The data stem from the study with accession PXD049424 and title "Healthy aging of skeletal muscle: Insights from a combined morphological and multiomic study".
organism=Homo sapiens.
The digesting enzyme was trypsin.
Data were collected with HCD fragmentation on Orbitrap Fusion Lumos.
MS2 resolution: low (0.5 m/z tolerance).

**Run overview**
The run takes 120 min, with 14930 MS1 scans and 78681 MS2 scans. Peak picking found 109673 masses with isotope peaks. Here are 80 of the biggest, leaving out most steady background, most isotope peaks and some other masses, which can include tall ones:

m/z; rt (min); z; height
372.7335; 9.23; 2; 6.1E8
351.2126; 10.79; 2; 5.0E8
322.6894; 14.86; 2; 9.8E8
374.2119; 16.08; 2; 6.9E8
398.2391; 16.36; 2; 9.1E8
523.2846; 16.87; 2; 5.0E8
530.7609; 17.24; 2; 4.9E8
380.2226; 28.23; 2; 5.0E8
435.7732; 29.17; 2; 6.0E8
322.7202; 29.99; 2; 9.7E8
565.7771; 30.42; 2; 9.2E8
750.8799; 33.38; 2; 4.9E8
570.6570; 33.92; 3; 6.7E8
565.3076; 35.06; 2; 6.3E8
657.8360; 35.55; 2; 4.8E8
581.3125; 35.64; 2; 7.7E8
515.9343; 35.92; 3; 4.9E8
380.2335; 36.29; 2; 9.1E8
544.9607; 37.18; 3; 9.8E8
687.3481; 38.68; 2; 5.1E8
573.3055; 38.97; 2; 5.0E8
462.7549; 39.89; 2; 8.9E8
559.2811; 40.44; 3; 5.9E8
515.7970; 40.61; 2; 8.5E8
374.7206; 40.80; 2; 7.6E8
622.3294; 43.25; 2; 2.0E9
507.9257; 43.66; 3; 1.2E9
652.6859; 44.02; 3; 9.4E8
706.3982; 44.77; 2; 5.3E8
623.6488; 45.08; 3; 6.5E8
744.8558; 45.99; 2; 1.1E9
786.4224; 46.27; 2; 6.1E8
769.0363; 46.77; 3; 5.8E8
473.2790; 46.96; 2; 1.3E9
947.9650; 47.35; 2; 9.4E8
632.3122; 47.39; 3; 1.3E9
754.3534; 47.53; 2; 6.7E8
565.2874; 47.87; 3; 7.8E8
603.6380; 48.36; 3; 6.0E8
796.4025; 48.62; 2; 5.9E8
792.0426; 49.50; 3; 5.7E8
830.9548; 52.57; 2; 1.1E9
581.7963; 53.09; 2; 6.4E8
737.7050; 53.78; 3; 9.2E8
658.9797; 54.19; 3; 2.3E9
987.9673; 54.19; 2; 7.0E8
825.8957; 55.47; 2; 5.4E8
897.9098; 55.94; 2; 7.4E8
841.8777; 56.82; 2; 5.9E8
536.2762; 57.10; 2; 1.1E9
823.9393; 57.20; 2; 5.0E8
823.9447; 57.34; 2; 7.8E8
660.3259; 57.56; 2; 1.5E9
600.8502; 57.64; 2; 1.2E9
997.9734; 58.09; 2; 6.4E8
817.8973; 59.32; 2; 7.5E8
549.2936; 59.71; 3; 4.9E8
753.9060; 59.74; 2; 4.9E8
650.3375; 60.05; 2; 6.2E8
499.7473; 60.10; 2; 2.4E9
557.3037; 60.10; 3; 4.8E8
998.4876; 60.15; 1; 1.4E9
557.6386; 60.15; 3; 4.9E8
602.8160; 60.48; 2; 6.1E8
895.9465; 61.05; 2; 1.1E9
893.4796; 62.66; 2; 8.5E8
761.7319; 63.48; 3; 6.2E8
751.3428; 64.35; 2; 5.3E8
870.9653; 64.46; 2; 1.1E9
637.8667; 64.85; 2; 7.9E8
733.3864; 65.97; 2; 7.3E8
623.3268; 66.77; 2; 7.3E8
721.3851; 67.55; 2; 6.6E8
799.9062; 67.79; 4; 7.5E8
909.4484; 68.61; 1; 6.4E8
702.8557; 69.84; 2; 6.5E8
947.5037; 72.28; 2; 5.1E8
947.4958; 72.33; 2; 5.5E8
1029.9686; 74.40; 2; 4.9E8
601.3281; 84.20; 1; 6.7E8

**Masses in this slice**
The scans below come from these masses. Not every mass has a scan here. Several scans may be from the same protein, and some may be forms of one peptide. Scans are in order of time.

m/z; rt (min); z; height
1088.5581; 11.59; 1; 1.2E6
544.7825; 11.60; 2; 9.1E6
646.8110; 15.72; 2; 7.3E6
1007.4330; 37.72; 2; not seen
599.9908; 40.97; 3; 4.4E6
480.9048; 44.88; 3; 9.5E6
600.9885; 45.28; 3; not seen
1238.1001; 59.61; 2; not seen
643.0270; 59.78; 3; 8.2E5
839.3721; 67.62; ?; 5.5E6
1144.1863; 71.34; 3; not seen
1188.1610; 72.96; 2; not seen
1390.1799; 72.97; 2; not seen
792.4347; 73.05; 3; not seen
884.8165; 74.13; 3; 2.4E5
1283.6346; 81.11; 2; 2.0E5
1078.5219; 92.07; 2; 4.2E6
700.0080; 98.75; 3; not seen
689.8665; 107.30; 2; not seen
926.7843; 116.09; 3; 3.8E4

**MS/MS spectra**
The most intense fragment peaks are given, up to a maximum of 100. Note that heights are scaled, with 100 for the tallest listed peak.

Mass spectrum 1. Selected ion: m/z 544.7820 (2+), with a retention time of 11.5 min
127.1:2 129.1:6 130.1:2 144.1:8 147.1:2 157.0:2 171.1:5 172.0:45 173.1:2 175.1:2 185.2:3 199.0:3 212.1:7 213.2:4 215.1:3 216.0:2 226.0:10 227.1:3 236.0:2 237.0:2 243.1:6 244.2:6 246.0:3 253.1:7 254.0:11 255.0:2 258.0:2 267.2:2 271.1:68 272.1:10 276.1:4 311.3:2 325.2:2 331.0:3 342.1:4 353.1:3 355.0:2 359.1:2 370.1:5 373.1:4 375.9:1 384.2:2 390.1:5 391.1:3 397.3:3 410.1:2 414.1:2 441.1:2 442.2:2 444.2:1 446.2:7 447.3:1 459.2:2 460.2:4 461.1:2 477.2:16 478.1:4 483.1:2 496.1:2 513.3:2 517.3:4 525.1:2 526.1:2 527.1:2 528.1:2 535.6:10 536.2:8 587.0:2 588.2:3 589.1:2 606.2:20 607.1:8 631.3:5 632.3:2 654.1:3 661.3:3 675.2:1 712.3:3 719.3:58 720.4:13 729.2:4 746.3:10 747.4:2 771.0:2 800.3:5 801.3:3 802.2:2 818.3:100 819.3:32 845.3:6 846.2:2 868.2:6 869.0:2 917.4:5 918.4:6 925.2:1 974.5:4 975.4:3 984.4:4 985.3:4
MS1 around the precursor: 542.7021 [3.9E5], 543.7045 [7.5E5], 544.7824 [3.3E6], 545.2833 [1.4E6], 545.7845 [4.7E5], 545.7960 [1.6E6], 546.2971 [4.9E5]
Peptide matches:
1) NGVVLESNEK, 99%
Protein: Titin (TTN, Q8WZ42)
Marked peaks:
y7	818.3
b3	271.1
y6	719.3
b2	172.0
y7 iso1	819.3
y5	606.2
y4	477.2
y6 iso1	720.4
b3-NH3	254.0
prec-H2O²⁺	535.6
y5 iso1	607.1
a2	144.1
b3-H2O	253.1
a3	243.1
y1-H2O	129.1
y8	917.4
b4	370.1
y7-H2O	800.3
y3	390.1
y9	974.5
a4	342.1
y4-NH3	460.2
y4 iso1	478.1
y2	276.1
y3-NH3	373.1
y5-H2O	588.2
b4-NH3	353.1
y9 iso1	975.4
y1	147.1
y5-H2O iso1	589.1

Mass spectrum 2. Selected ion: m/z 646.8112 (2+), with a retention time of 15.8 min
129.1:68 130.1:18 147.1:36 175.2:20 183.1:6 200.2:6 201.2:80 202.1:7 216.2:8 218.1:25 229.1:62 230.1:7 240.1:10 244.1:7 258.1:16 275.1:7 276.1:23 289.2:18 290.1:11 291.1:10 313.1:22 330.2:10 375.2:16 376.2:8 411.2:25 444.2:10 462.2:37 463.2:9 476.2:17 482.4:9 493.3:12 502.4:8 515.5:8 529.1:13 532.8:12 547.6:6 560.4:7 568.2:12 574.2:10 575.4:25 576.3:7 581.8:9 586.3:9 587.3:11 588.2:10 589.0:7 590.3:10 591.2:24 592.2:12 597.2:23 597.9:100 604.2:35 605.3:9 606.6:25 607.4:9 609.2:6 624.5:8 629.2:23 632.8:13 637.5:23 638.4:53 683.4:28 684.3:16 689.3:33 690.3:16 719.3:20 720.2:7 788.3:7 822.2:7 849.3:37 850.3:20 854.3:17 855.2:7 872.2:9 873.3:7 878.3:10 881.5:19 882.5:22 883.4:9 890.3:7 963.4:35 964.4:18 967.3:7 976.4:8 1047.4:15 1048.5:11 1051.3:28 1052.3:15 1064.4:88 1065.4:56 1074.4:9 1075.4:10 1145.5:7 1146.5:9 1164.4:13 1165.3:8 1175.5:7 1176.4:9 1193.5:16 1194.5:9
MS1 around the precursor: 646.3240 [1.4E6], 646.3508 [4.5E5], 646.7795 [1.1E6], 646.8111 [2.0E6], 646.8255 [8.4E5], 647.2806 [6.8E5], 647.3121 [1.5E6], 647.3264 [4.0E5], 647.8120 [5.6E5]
Peptide matches:
1) VETNC(+57.02)NLSVEK, 99%
Protein: Titin (TTN, Q8WZ42)
Marked peaks:
y9	1064.4
a2	201.2
y1-H2O	129.1
b2	229.1
y9 iso1	1065.4
y4	462.2
y7	849.3
y1	147.1
y8	963.4
b5	604.2
y6	689.3
y5	575.4
y2	276.1
y7 iso1	850.3
y8 iso1	964.4
y10	1193.5
y2-H2O	258.1
y6 iso1	690.3
y3	375.2
y9²⁺	532.8
b4 or y4-H2O	444.2
b3	330.2
b5 iso1	605.3
b10	1146.5
y4 iso1	463.2
y10 iso1	1194.5
b5-H2O	586.3
y8²⁺	482.4
y10-H2O	1175.5

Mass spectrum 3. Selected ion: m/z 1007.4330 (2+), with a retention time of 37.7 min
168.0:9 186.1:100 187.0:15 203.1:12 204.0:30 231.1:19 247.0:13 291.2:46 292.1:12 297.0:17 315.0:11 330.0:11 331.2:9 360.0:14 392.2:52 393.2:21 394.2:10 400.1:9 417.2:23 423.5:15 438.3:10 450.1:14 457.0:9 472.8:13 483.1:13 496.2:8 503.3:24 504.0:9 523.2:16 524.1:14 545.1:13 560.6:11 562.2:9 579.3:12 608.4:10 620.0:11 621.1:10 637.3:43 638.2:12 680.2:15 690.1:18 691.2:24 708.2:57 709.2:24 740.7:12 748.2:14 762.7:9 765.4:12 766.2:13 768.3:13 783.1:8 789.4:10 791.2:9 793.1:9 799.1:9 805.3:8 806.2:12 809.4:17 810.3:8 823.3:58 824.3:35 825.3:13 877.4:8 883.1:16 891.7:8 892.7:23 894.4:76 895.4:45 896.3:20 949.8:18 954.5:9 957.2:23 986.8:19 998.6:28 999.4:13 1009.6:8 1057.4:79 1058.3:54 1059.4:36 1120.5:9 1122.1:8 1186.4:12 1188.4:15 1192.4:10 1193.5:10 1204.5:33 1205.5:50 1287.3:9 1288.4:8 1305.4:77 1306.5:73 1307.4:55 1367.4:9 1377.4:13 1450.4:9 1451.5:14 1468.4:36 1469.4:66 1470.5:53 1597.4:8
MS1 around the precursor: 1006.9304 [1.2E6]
Peptide matches:
1) DDEGKYTFYAGENMTSGK selected as M+1, 99%
Protein: Titin (TTN, Q8WZ42)
Marked peaks:
y2-H2O	186.1
y10	1057.4
y12	1305.4
y9	894.4
y12 iso1	1306.5
y8	823.3
b6	708.2
y10 iso1	1058.3
y4	392.2
y3	291.2
y9 iso1	895.4
y6	637.3
y13	1468.4
y8 iso1	824.3
y11	1204.5
y2	204.0
b6 iso1	709.2
b6-NH3	691.2
b4	417.2
b2	231.1
b6-H2O	690.1
b7	809.4
y5	523.2
a6	680.2
y13-NH3	1451.5
b3	360.0
y7-H2O	748.2
b5	545.1
y7	766.2
a2	203.1
y11-H2O	1186.4
y6 iso1	638.2
y8-NH3	806.2
b7-H2O	791.2
y14²⁺	799.1
b7 iso1	810.3
y8-H2O	805.3

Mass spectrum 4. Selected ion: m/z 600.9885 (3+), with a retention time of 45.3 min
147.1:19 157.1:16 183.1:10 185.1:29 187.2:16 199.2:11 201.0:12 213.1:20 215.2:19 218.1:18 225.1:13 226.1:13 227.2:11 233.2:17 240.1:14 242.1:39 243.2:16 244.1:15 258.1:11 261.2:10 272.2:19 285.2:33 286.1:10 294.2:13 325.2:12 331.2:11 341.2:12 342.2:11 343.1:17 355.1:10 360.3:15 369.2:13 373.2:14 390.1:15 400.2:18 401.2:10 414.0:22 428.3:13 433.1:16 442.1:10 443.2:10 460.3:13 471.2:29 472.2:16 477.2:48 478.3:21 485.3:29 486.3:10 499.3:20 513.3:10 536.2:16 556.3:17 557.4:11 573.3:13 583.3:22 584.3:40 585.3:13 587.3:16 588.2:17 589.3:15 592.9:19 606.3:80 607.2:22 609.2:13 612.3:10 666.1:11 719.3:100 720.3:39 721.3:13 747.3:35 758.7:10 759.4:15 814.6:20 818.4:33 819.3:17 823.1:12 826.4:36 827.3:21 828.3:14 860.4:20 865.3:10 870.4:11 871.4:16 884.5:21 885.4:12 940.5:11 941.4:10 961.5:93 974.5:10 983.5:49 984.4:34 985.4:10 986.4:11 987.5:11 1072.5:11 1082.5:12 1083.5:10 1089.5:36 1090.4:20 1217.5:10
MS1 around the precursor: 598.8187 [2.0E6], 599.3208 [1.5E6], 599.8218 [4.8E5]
Compared with scan 1, the neutral mass is about 712.39 Da heavier. The peaks in common include scan 1's y1, y3, y4, y5, y6, y7 and y9. Shifted by that mass: that scan's b2 to 884.5 (b8 here), b3 to 983.5 (b9 here), b4 to 1082.5 (b10 here).
Peptide matches:
1) GVQWIKN(+0.98)GVVLESNEK, 98%
Protein: Titin (TTN, Q8WZ42)
Marked peaks:
y6	719.3
y5	606.3
b9	983.5
y4	477.2
b5	584.3
y6 iso1	720.3
y10	1089.5
b9 iso1	984.4
b3	285.2
y7	818.4
b4	471.2
y5 iso1	607.2
b8	884.5
y10 iso1	1090.4
y1	147.1
y7 iso1	819.3
y5-H2O	588.2
b2	157.1
y3	390.1
y6²⁺	360.3
y3-NH3	373.2
b5 iso1	585.3
y11²⁺	609.2
b10	1082.5
b8 iso1	885.4
y14²⁺	823.1
y2-H2O	258.1
y12²⁺	666.1
y11	1217.5
b10 iso1	1083.5
y9	974.5

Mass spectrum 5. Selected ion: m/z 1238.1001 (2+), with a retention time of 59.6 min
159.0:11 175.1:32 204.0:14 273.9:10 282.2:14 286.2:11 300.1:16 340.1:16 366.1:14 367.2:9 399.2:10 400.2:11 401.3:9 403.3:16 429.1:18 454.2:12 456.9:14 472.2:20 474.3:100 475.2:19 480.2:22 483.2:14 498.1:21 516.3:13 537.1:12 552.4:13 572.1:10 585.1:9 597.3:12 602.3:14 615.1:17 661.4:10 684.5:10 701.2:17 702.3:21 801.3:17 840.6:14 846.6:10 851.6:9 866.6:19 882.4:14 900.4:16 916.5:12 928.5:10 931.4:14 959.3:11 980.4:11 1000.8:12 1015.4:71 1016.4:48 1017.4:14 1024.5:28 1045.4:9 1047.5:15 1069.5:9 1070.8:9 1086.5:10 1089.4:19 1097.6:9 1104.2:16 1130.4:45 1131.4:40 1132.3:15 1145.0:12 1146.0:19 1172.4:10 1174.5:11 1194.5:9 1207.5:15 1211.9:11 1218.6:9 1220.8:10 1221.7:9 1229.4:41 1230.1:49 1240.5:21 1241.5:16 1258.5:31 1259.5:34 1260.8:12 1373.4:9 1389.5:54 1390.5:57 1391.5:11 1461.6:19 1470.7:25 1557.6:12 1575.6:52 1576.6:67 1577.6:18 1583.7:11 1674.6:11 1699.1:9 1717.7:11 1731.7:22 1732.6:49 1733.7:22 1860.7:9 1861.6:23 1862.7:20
Peptide matches:
1) VSLESVEGVWMKDGQEVQPSDR, 99%
Protein: Titin (TTN, Q8WZ42)
Marked peaks:
y4	474.3
y9	1015.4
y12 iso1	1390.5
y12	1389.5
y13	1575.6
y9 iso1	1016.4
y10	1130.4
prec-H2O²⁺	1229.4
y10 iso1	1131.4
y1	175.1
y11	1258.5
y15	1731.7
b5-H2O	498.1
y15²⁺	866.6
y4 iso1	475.2
b4	429.1
b6	615.1
y6	701.2
b8	801.3
b3	300.1
b9	900.4
y5	602.3
b3-H2O	282.2
b9-H2O	882.4
b5	516.3
b6-H2O	597.3
y20²⁺	1145.0
y13-H2O	1557.6
y17²⁺	980.4
y14	1674.6
b10	1086.5
y16	1860.7

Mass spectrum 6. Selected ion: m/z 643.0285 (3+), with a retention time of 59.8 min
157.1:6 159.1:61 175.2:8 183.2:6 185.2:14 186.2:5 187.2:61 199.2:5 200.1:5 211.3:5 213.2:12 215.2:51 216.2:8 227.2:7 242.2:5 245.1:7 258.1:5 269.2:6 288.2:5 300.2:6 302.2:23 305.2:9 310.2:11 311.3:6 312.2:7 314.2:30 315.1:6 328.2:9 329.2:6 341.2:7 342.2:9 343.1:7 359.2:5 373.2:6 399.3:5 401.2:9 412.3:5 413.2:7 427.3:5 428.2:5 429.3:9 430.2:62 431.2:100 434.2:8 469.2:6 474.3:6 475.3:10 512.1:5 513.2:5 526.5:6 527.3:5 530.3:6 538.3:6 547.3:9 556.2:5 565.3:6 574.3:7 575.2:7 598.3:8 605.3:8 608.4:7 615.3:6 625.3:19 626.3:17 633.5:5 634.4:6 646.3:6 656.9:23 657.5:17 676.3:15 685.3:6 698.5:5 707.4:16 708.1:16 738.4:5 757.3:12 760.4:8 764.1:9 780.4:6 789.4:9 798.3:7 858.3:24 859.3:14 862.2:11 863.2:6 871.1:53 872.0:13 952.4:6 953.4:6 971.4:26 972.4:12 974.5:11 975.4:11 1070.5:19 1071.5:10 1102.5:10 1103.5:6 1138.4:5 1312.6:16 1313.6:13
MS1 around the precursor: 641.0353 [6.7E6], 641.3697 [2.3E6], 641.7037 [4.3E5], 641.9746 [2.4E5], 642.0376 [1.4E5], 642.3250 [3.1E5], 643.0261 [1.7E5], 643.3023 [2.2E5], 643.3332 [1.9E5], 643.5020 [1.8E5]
Peptide matches:
1) SVDVITPLKDVNVIEGTK, 99%
Protein: Titin (TTN, Q8WZ42)
Marked peaks:
y8²⁺	430.2
b2	187.2
a2	159.1
y16²⁺	871.1
b3	302.2
y12²⁺	656.9
y13²⁺	707.4
y12	1312.6
y12 iso1	1313.6
y9	974.5
y10	1102.5
b4	401.2
y5	547.3
y14²⁺	764.1
y3	305.2
y7	760.4
y4	434.2
b6	615.3
y6	646.3
y10 iso1	1103.5
y5-NH3	530.3

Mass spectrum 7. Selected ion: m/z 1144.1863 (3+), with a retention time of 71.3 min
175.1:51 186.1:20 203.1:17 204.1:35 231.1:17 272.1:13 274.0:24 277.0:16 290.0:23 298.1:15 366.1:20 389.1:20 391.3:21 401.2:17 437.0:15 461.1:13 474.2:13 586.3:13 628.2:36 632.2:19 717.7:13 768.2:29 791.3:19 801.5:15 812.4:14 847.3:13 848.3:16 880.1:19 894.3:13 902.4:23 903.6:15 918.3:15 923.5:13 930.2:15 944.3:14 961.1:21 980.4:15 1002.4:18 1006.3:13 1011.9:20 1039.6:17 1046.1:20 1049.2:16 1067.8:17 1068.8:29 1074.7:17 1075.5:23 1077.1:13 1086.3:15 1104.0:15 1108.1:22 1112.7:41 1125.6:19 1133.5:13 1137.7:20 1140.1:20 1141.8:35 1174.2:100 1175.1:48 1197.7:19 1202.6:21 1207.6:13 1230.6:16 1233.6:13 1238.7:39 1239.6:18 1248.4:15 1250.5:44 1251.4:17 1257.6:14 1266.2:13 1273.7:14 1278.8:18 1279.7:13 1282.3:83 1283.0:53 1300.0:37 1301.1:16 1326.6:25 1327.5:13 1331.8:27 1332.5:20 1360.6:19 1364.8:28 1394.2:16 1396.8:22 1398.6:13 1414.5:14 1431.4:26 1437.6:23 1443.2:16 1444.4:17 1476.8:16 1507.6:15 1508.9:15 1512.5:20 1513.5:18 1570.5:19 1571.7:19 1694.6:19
Peptide matches:
1) AMFEC(+57.02)EVSEPDITVQWM(+15.99)KDDQELQITDR selected as M+1, 99%
Protein: Titin (TTN, Q8WZ42)
Marked peaks:
y19²⁺	1174.2
y21²⁺	1282.3
y1	175.1
y20²⁺	1238.7
b6	768.2
y22²⁺	1331.8
y2	290.0
y15²⁺	961.1
y3	391.3
y16²⁺	1011.9
y5	632.2
y18²⁺	1125.6
b26²⁺	1570.5
y11	1360.6
y8	1002.4
b21²⁺	1278.8
b2	203.1
y12	1507.6
y2-H2O	272.1
b4-H2O	461.1

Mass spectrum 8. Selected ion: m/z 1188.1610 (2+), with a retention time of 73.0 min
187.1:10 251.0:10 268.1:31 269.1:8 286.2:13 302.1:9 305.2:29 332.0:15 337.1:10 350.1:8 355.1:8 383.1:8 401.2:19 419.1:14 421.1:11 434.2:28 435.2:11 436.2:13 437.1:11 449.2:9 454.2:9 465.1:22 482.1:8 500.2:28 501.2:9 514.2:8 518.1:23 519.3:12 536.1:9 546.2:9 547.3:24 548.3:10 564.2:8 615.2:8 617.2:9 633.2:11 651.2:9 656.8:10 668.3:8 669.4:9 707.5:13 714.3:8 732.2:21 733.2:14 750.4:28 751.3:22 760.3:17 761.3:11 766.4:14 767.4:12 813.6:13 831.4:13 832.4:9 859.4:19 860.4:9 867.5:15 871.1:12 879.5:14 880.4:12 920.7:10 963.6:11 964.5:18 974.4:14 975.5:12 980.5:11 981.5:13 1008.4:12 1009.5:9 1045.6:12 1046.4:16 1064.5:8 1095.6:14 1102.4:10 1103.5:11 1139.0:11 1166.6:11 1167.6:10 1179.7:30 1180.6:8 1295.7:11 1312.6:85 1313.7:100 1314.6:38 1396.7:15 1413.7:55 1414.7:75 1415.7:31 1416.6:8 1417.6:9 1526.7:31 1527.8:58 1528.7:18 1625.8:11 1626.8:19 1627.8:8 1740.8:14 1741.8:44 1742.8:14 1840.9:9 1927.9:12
Relative to scan 6, this peptide measures about 448.24 Da heavier. The peaks in common include scan 6's y4, y5, y7, y9, y10, y12, y13²⁺ and y16²⁺. Moved by the same mass: scan 6's b3 to 750.4 (b7 here).
Peptide matches:
1) VSVYSVDVITPLKDVNVIEGTK, 99%
Protein: Titin (TTN, Q8WZ42)
Marked peaks:
y12	1312.6
y13	1413.7
y14	1526.7
b3-H2O	268.1
y3	305.2
y4	434.2
b7	750.4
y5	547.3
b5-H2O	518.1
b7-H2O	732.2
y8	859.4
y7	760.3
y13-NH3	1396.7
y16	1740.8
y9	974.4
b8-H2O	831.4
y15²⁺	813.6
b3	286.2
y13²⁺	707.5
y16²⁺	871.1
y19²⁺ or b10-H2O	1045.6
y12-NH3	1295.7
y4 iso1	435.2
y7 iso1	761.3
a4	421.1
y15	1625.8
y5 iso1	548.3
b2	187.1
y10	1102.4
y17²⁺	920.7
b5	536.1
b8-H2O iso1	832.4
b4	449.2
b6-H2O	617.2
y8 iso1	860.4
b20²⁺	1064.5

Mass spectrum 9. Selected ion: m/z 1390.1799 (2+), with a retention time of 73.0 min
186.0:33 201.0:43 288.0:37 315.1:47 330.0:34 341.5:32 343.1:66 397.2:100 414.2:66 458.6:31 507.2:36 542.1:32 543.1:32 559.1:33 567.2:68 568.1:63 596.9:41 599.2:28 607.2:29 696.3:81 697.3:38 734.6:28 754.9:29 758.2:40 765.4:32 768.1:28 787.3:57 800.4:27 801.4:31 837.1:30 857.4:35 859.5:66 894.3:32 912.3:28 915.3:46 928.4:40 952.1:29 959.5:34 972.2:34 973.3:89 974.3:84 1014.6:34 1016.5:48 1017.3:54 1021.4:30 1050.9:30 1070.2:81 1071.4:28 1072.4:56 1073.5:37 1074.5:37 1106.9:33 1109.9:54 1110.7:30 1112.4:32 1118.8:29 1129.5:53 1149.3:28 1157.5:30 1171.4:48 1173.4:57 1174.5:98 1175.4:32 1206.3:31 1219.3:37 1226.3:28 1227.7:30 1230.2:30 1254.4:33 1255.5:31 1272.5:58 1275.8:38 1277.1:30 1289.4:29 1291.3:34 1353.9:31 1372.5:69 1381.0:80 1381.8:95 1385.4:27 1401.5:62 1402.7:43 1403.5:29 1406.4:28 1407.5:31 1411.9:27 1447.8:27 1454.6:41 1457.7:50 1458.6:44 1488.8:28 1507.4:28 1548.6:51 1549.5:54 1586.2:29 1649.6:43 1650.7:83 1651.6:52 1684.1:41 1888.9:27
Peptide matches:
1) DINAEEKDTITFEVTVNYEGISYK selected as M+1, 90%
2) DINAEEKDTITFEVTVN(+0.98)YEGISYK, 10%
Protein: Titin (TTN, Q8WZ42)
Marked peaks, assuming the first:
y3	397.2
y8	973.3
y6	696.3
y5	567.2
b3	343.1
b4	414.2
y7	859.5
y12	1401.5
y11	1272.5
y10	1173.4
y9	1072.4
y13 iso1	1549.5
b10	1129.5
y13	1548.6
b9	1016.5
a3	315.1
b8	915.3
y12 iso1	1402.7
a2	201.0
y6 iso1	697.3
y9 iso1	1073.5
b10-NH3	1112.4
y19²⁺	1118.8
b7	800.4

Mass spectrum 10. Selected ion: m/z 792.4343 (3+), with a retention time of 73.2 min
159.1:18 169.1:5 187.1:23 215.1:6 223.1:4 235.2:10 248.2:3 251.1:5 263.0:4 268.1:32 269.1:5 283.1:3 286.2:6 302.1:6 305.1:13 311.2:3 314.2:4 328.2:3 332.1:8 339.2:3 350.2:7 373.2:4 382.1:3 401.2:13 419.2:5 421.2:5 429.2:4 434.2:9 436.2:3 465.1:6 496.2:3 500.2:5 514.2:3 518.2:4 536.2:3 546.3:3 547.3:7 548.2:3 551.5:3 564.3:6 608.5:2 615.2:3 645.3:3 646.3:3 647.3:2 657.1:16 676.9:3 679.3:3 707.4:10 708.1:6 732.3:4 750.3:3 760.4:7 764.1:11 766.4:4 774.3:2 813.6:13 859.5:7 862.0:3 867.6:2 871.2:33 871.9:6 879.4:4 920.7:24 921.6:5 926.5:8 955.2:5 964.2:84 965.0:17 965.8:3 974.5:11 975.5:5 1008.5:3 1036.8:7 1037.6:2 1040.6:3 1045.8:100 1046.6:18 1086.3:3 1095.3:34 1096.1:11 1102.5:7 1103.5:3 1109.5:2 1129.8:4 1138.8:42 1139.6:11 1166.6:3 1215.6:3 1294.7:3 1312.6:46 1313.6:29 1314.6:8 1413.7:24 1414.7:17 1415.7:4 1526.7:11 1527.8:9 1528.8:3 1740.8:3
Same neutral mass as scan 8, at another charge and at about the same time. Recurring here: that scan's y12, y13, y13²⁺, y14, y15²⁺, y16, y16²⁺ and y17²⁺.
Peptide matches:
1) VSVYSVDVITPLKDVNVIEGTK, 90%
Protein: Titin (TTN, Q8WZ42)
Marked peaks:
y19²⁺	1045.8
y18²⁺	964.2
y12	1312.6
y21²⁺	1138.8
y20²⁺	1095.3
y16²⁺	871.2
b3-H2O	268.1
y12 iso1	1313.6
y17²⁺	920.7
y13	1413.7
b2	187.1
a2	159.1
y13 iso1	1414.7
y12²⁺	657.1
y3	305.1
y15²⁺	813.6
y9	974.5
y14	1526.7
y14²⁺	764.1
y13²⁺	707.4
y14 iso1	1527.8
y4	434.2
y10	1102.5
y7	760.4
y5	547.3
y8	859.5
b3	286.2
b2-H2O	169.1
y9 iso1	975.5
b5-H2O	518.2
b7-H2O	732.3
y10 iso1	1103.5
y16	1740.8
b5	536.2
y11	1215.6
y2	248.2
b7	750.3
y5 iso1	548.2

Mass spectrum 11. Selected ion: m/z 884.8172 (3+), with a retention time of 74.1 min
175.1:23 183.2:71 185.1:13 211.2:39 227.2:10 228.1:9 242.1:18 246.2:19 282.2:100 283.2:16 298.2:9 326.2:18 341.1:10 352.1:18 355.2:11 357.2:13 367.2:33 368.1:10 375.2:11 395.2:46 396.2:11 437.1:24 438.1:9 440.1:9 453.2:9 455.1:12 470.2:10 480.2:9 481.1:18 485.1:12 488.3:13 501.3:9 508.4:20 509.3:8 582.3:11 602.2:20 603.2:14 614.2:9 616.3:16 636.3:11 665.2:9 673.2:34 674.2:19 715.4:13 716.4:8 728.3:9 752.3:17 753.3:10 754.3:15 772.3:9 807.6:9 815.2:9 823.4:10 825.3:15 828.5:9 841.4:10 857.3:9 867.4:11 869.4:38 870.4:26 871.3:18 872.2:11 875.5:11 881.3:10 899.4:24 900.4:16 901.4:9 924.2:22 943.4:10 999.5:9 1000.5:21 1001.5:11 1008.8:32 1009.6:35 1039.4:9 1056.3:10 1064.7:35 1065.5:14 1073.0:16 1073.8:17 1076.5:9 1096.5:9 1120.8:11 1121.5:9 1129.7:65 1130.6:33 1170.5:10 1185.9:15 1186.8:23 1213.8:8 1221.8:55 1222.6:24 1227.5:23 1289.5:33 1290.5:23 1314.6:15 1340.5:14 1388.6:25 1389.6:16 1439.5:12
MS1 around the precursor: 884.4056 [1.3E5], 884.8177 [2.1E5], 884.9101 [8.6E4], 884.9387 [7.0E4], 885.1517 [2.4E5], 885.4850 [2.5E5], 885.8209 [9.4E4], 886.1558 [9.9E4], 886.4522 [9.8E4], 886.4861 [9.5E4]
Peptide matches:
1) PIAILQGLSDQKVC(+57.02)EGDIVQLEVK, 99%
Protein: Titin (TTN, Q8WZ42)
Marked peaks:
b3	282.2
a2	183.2
y10 or y20²⁺	1129.7
y22²⁺	1221.8
b4	395.2
b2	211.2
y18³⁺	673.2
y11	1289.5
y18²⁺ or b10	1008.8
y12	1388.6
y11 iso1	1290.5
y16²⁺	924.2
y9	1000.5
b5	508.4
y2	246.2
y12 iso1	1389.6
y19²⁺	1073.0
y5	616.3
y3-H2O	357.2
y6	715.4
y4	488.3
y9 iso1	1001.5
b6	636.3
b9-H2O	875.5
y3	375.2
b4 iso1	396.2
y8	943.4
y7	828.5
b5 iso1	509.3

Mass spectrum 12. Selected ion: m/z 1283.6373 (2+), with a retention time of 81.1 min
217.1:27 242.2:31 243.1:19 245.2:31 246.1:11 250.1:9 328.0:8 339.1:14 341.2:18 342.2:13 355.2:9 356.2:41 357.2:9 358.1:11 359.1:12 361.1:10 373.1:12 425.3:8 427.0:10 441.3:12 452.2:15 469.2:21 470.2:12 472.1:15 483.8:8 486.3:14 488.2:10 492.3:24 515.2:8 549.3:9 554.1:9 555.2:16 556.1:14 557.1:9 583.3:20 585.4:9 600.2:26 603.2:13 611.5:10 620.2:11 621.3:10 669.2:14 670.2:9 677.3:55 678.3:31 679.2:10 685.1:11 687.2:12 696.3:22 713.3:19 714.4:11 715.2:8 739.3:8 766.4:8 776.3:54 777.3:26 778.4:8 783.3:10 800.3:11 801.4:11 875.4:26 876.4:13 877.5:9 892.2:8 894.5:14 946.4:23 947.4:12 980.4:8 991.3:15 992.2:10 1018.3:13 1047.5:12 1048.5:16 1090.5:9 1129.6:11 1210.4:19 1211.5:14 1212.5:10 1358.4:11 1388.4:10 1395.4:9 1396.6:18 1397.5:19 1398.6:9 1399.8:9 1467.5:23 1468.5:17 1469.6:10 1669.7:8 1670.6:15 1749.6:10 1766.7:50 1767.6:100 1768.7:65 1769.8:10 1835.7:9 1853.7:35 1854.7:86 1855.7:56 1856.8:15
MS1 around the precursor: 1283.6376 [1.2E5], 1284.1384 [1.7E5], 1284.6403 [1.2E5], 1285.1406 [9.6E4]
Peptide matches:
1) LMLQNISPSDAGEYTAVVGQLECK, 99%
Protein: Titin (TTN, Q8WZ42)
Marked peaks:
y6	677.3
y7	776.3
y17	1766.7
y18	1853.7
y6 iso1	678.3
b2	245.2
a2	217.1
y8	875.4
b5	600.2
y7 iso1	777.3
y4	492.3
y14	1467.5
y9	946.4
b6-NH3	696.3
b4-NH3	469.2
b5-NH3	583.3
y13 iso1	1397.5
y11 or b12-NH3	1210.4
b6	713.3
y13	1396.6
y14 iso1	1468.5
b4	486.3
y8 iso1	876.4
y5-NH3	603.2
y9 iso1	947.4
y10	1047.5
b7	800.3
y5	620.2
b3	358.1
y3-H2O	361.1
b7-NH3	783.3
y2	250.1
y16	1669.7

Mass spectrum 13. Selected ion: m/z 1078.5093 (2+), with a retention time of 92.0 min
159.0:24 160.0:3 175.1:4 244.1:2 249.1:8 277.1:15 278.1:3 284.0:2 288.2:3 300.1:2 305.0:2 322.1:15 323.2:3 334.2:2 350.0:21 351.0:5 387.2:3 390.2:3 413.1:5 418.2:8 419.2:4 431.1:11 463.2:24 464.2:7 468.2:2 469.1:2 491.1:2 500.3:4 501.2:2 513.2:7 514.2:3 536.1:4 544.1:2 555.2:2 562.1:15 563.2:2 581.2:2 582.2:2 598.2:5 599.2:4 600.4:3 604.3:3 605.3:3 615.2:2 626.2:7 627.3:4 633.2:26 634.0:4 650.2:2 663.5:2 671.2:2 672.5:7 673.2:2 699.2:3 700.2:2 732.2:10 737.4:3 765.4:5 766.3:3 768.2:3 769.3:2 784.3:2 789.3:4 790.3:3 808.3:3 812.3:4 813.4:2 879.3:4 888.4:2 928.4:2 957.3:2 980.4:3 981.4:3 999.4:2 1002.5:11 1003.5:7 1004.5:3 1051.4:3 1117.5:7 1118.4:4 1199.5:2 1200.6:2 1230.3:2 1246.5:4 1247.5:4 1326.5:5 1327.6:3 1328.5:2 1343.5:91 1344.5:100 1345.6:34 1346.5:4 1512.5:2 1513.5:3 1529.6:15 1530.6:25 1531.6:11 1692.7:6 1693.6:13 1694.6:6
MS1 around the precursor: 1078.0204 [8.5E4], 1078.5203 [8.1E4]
Peptide matches:
1) IYWYWPEDN(+0.98)VC(+57.02)ELVIR, 85%
2) something else, 15%
Protein: Titin (TTN, Q8WZ42)
Marked peaks:
y11	1344.5
y11 iso1	1345.6
y12	1530.6
immonium W	159.0
b3	463.2
b2	277.1
y13	1693.6
y12 iso1	1531.6
a2	249.1
b4	626.2
b3 iso1	464.2
y13 iso1	1694.6
a4	598.2
y11-H2O	1326.5
b5	812.3
y10	1247.5
y4	500.3
y6	789.3
y1	175.1
y3	387.2
y2	288.2
b5 iso1	813.4
y12-H2O	1512.5
y7	888.4

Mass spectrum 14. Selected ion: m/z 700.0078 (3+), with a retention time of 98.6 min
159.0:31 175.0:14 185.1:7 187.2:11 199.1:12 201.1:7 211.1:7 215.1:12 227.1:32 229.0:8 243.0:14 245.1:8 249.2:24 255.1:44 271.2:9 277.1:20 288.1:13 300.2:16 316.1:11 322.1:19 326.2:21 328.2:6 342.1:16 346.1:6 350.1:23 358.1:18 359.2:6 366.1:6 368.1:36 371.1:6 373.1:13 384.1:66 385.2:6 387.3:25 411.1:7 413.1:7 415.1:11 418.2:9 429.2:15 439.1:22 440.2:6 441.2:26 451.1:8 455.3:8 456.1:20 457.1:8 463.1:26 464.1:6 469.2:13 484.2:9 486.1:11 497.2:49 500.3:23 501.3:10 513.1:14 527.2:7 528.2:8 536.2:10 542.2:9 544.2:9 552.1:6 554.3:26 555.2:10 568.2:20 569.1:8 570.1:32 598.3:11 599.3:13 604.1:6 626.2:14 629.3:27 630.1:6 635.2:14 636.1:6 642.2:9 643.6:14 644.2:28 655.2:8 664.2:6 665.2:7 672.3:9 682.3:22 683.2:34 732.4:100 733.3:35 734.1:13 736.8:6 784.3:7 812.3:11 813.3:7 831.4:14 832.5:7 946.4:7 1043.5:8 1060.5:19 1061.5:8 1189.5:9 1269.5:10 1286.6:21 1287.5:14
Against scan 13, this peptide measures about 58.00 Da lighter. Recurring here: scan 13's b2, b3, b4, b5, y1, y2, y3 and y4. Shifted by that mass: that scan's y10 to 1189.5, y11 to 1286.6.
Peptide matches:
1) IYWYWPEDNVCELVIR, 99%
Protein: Titin (TTN, Q8WZ42)
Marked peaks:
y6	732.4
y6 iso1	733.3
immonium W	159.0
y5	629.3
b3	463.1
y3	387.3
a2	249.2
y4	500.3
y11	1286.6
b2	277.1
b8-H2O²⁺	568.2
y9	1060.5
y7	831.4
y11 iso1	1287.5
y1	175.0
b4	626.2
y2	288.1
b5	812.3
a4	598.3
y4 iso1	501.3
y10	1189.5
y9 iso1	1061.5
y9-NH3	1043.5
y7 iso1	832.5
b5 iso1	813.3
y5 iso1	630.1
b3 iso1	464.1
y12²⁺	736.8

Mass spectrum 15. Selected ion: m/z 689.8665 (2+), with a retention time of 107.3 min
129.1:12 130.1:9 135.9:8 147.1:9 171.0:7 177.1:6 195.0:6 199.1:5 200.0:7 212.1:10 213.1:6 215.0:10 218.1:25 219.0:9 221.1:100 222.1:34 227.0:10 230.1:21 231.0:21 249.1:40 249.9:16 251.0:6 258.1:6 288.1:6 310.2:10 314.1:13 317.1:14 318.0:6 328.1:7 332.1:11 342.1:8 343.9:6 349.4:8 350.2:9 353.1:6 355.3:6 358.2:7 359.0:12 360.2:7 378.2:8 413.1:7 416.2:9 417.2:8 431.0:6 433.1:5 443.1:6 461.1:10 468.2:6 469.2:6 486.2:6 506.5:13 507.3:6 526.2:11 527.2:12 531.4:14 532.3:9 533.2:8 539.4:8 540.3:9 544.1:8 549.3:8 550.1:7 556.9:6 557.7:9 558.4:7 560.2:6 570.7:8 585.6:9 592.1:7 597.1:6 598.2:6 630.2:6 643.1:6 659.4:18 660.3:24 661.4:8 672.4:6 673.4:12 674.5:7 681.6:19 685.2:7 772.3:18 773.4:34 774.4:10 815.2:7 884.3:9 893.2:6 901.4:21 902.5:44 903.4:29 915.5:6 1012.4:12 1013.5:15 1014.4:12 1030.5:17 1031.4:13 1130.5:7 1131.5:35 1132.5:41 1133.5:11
Peptide matches:
1) TFTQELQDVVAK, 99%
Protein: Titin (TTN, Q8WZ42)
Marked peaks:
a2	221.1
b2	249.1
y2	218.1
b2-H2O	231.0
y8	901.4
y7	772.3
y6	659.4
y5	531.4
y3	317.1
y1-H2O	129.1
b3-H2O	332.1
b4-NH3	461.1
y4	416.2
y1	147.1
b3	350.2
y10	1130.5
y2-H2O	200.0

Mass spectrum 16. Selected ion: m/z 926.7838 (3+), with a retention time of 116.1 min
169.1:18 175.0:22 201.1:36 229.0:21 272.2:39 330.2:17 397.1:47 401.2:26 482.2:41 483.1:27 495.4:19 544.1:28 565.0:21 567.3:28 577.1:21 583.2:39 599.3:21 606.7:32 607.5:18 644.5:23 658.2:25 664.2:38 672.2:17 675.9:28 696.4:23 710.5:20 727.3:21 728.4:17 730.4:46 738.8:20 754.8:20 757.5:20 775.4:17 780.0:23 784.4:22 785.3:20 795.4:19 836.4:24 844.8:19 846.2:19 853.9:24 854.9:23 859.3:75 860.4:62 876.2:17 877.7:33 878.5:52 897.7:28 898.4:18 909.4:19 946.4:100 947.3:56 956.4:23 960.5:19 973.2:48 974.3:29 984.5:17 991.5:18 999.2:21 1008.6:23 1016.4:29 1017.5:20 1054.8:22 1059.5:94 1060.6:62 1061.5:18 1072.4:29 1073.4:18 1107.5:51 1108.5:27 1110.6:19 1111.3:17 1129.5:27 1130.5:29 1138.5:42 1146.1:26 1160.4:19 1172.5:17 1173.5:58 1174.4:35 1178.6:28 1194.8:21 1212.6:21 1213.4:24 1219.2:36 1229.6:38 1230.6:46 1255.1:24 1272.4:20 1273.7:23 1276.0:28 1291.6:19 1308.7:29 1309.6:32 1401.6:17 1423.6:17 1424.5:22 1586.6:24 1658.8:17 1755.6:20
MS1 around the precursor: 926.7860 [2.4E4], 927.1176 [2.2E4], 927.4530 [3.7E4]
Peptide matches:
1) DINAEEKDTITFEVTVNYEGISYK, 99%
Protein: Titin (TTN, Q8WZ42)
Marked peaks:
y7	859.3
y10	1173.5
y8	973.2
y3	397.1
b11	1230.6
b5²⁺	272.2
a2	201.1
y10 iso1	1174.4
y8 iso1	974.3
b9	1016.4
y9	1072.4
y5	567.3
b10	1129.5
b15²⁺	853.9
y6	696.4
b11-H2O	1212.6
b2	229.0
b9 iso1	1017.5
b15-H2O²⁺ or y22-H2O³⁺	844.8
b17²⁺	960.5
y9 iso1	1073.4
y12	1401.6
b6	672.2

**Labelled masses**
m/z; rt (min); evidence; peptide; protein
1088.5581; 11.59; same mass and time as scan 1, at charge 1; NGVVLESNEK; TTN
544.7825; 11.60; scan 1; NGVVLESNEK; TTN
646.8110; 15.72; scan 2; VETNC(+57.02)NLSVEK; TTN
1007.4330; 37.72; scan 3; DDEGKYTFYAGENMTSGK selected as M+1; TTN
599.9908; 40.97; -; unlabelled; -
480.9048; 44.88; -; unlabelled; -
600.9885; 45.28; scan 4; GVQWIKN(+0.98)GVVLESNEK; TTN
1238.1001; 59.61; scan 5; VSLESVEGVWMKDGQEVQPSDR; TTN
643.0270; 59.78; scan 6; SVDVITPLKDVNVIEGTK; TTN
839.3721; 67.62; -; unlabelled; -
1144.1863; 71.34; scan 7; AMFEC(+57.02)EVSEPDITVQWM(+15.99)KDDQELQITDR selected as M+1; TTN
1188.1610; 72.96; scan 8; VSVYSVDVITPLKDVNVIEGTK; TTN
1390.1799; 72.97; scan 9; DINAEEKDTITFEVTVNYEGISYK selected as M+1; TTN
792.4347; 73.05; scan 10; VSVYSVDVITPLKDVNVIEGTK; TTN
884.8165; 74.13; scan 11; PIAILQGLSDQKVC(+57.02)EGDIVQLEVK; TTN
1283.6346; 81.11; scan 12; LMLQNISPSDAGEYTAVVGQLECK; TTN
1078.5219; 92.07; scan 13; IYWYWPEDN(+0.98)VC(+57.02)ELVIR; TTN
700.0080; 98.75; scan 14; IYWYWPEDNVCELVIR; TTN
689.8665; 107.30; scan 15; TFTQELQDVVAK; TTN
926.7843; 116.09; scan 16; DINAEEKDTITFEVTVNYEGISYK; TTN

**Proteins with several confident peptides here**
- Scans 1, 2, 3, 4, 5, 6, 7, 8, 9, 10, 11, 12, 13, 14, 15 and 16: 13 peptides of Titin (TTN, Q8WZ42). These scans cover residues 2124-2139, 2175-2186, 2355-2400, 2440-2461, 2522-2532, 2597-2614, 2737-2752, 2851-2874, 2977-3000 and 3075-3102 of its 34350 residues.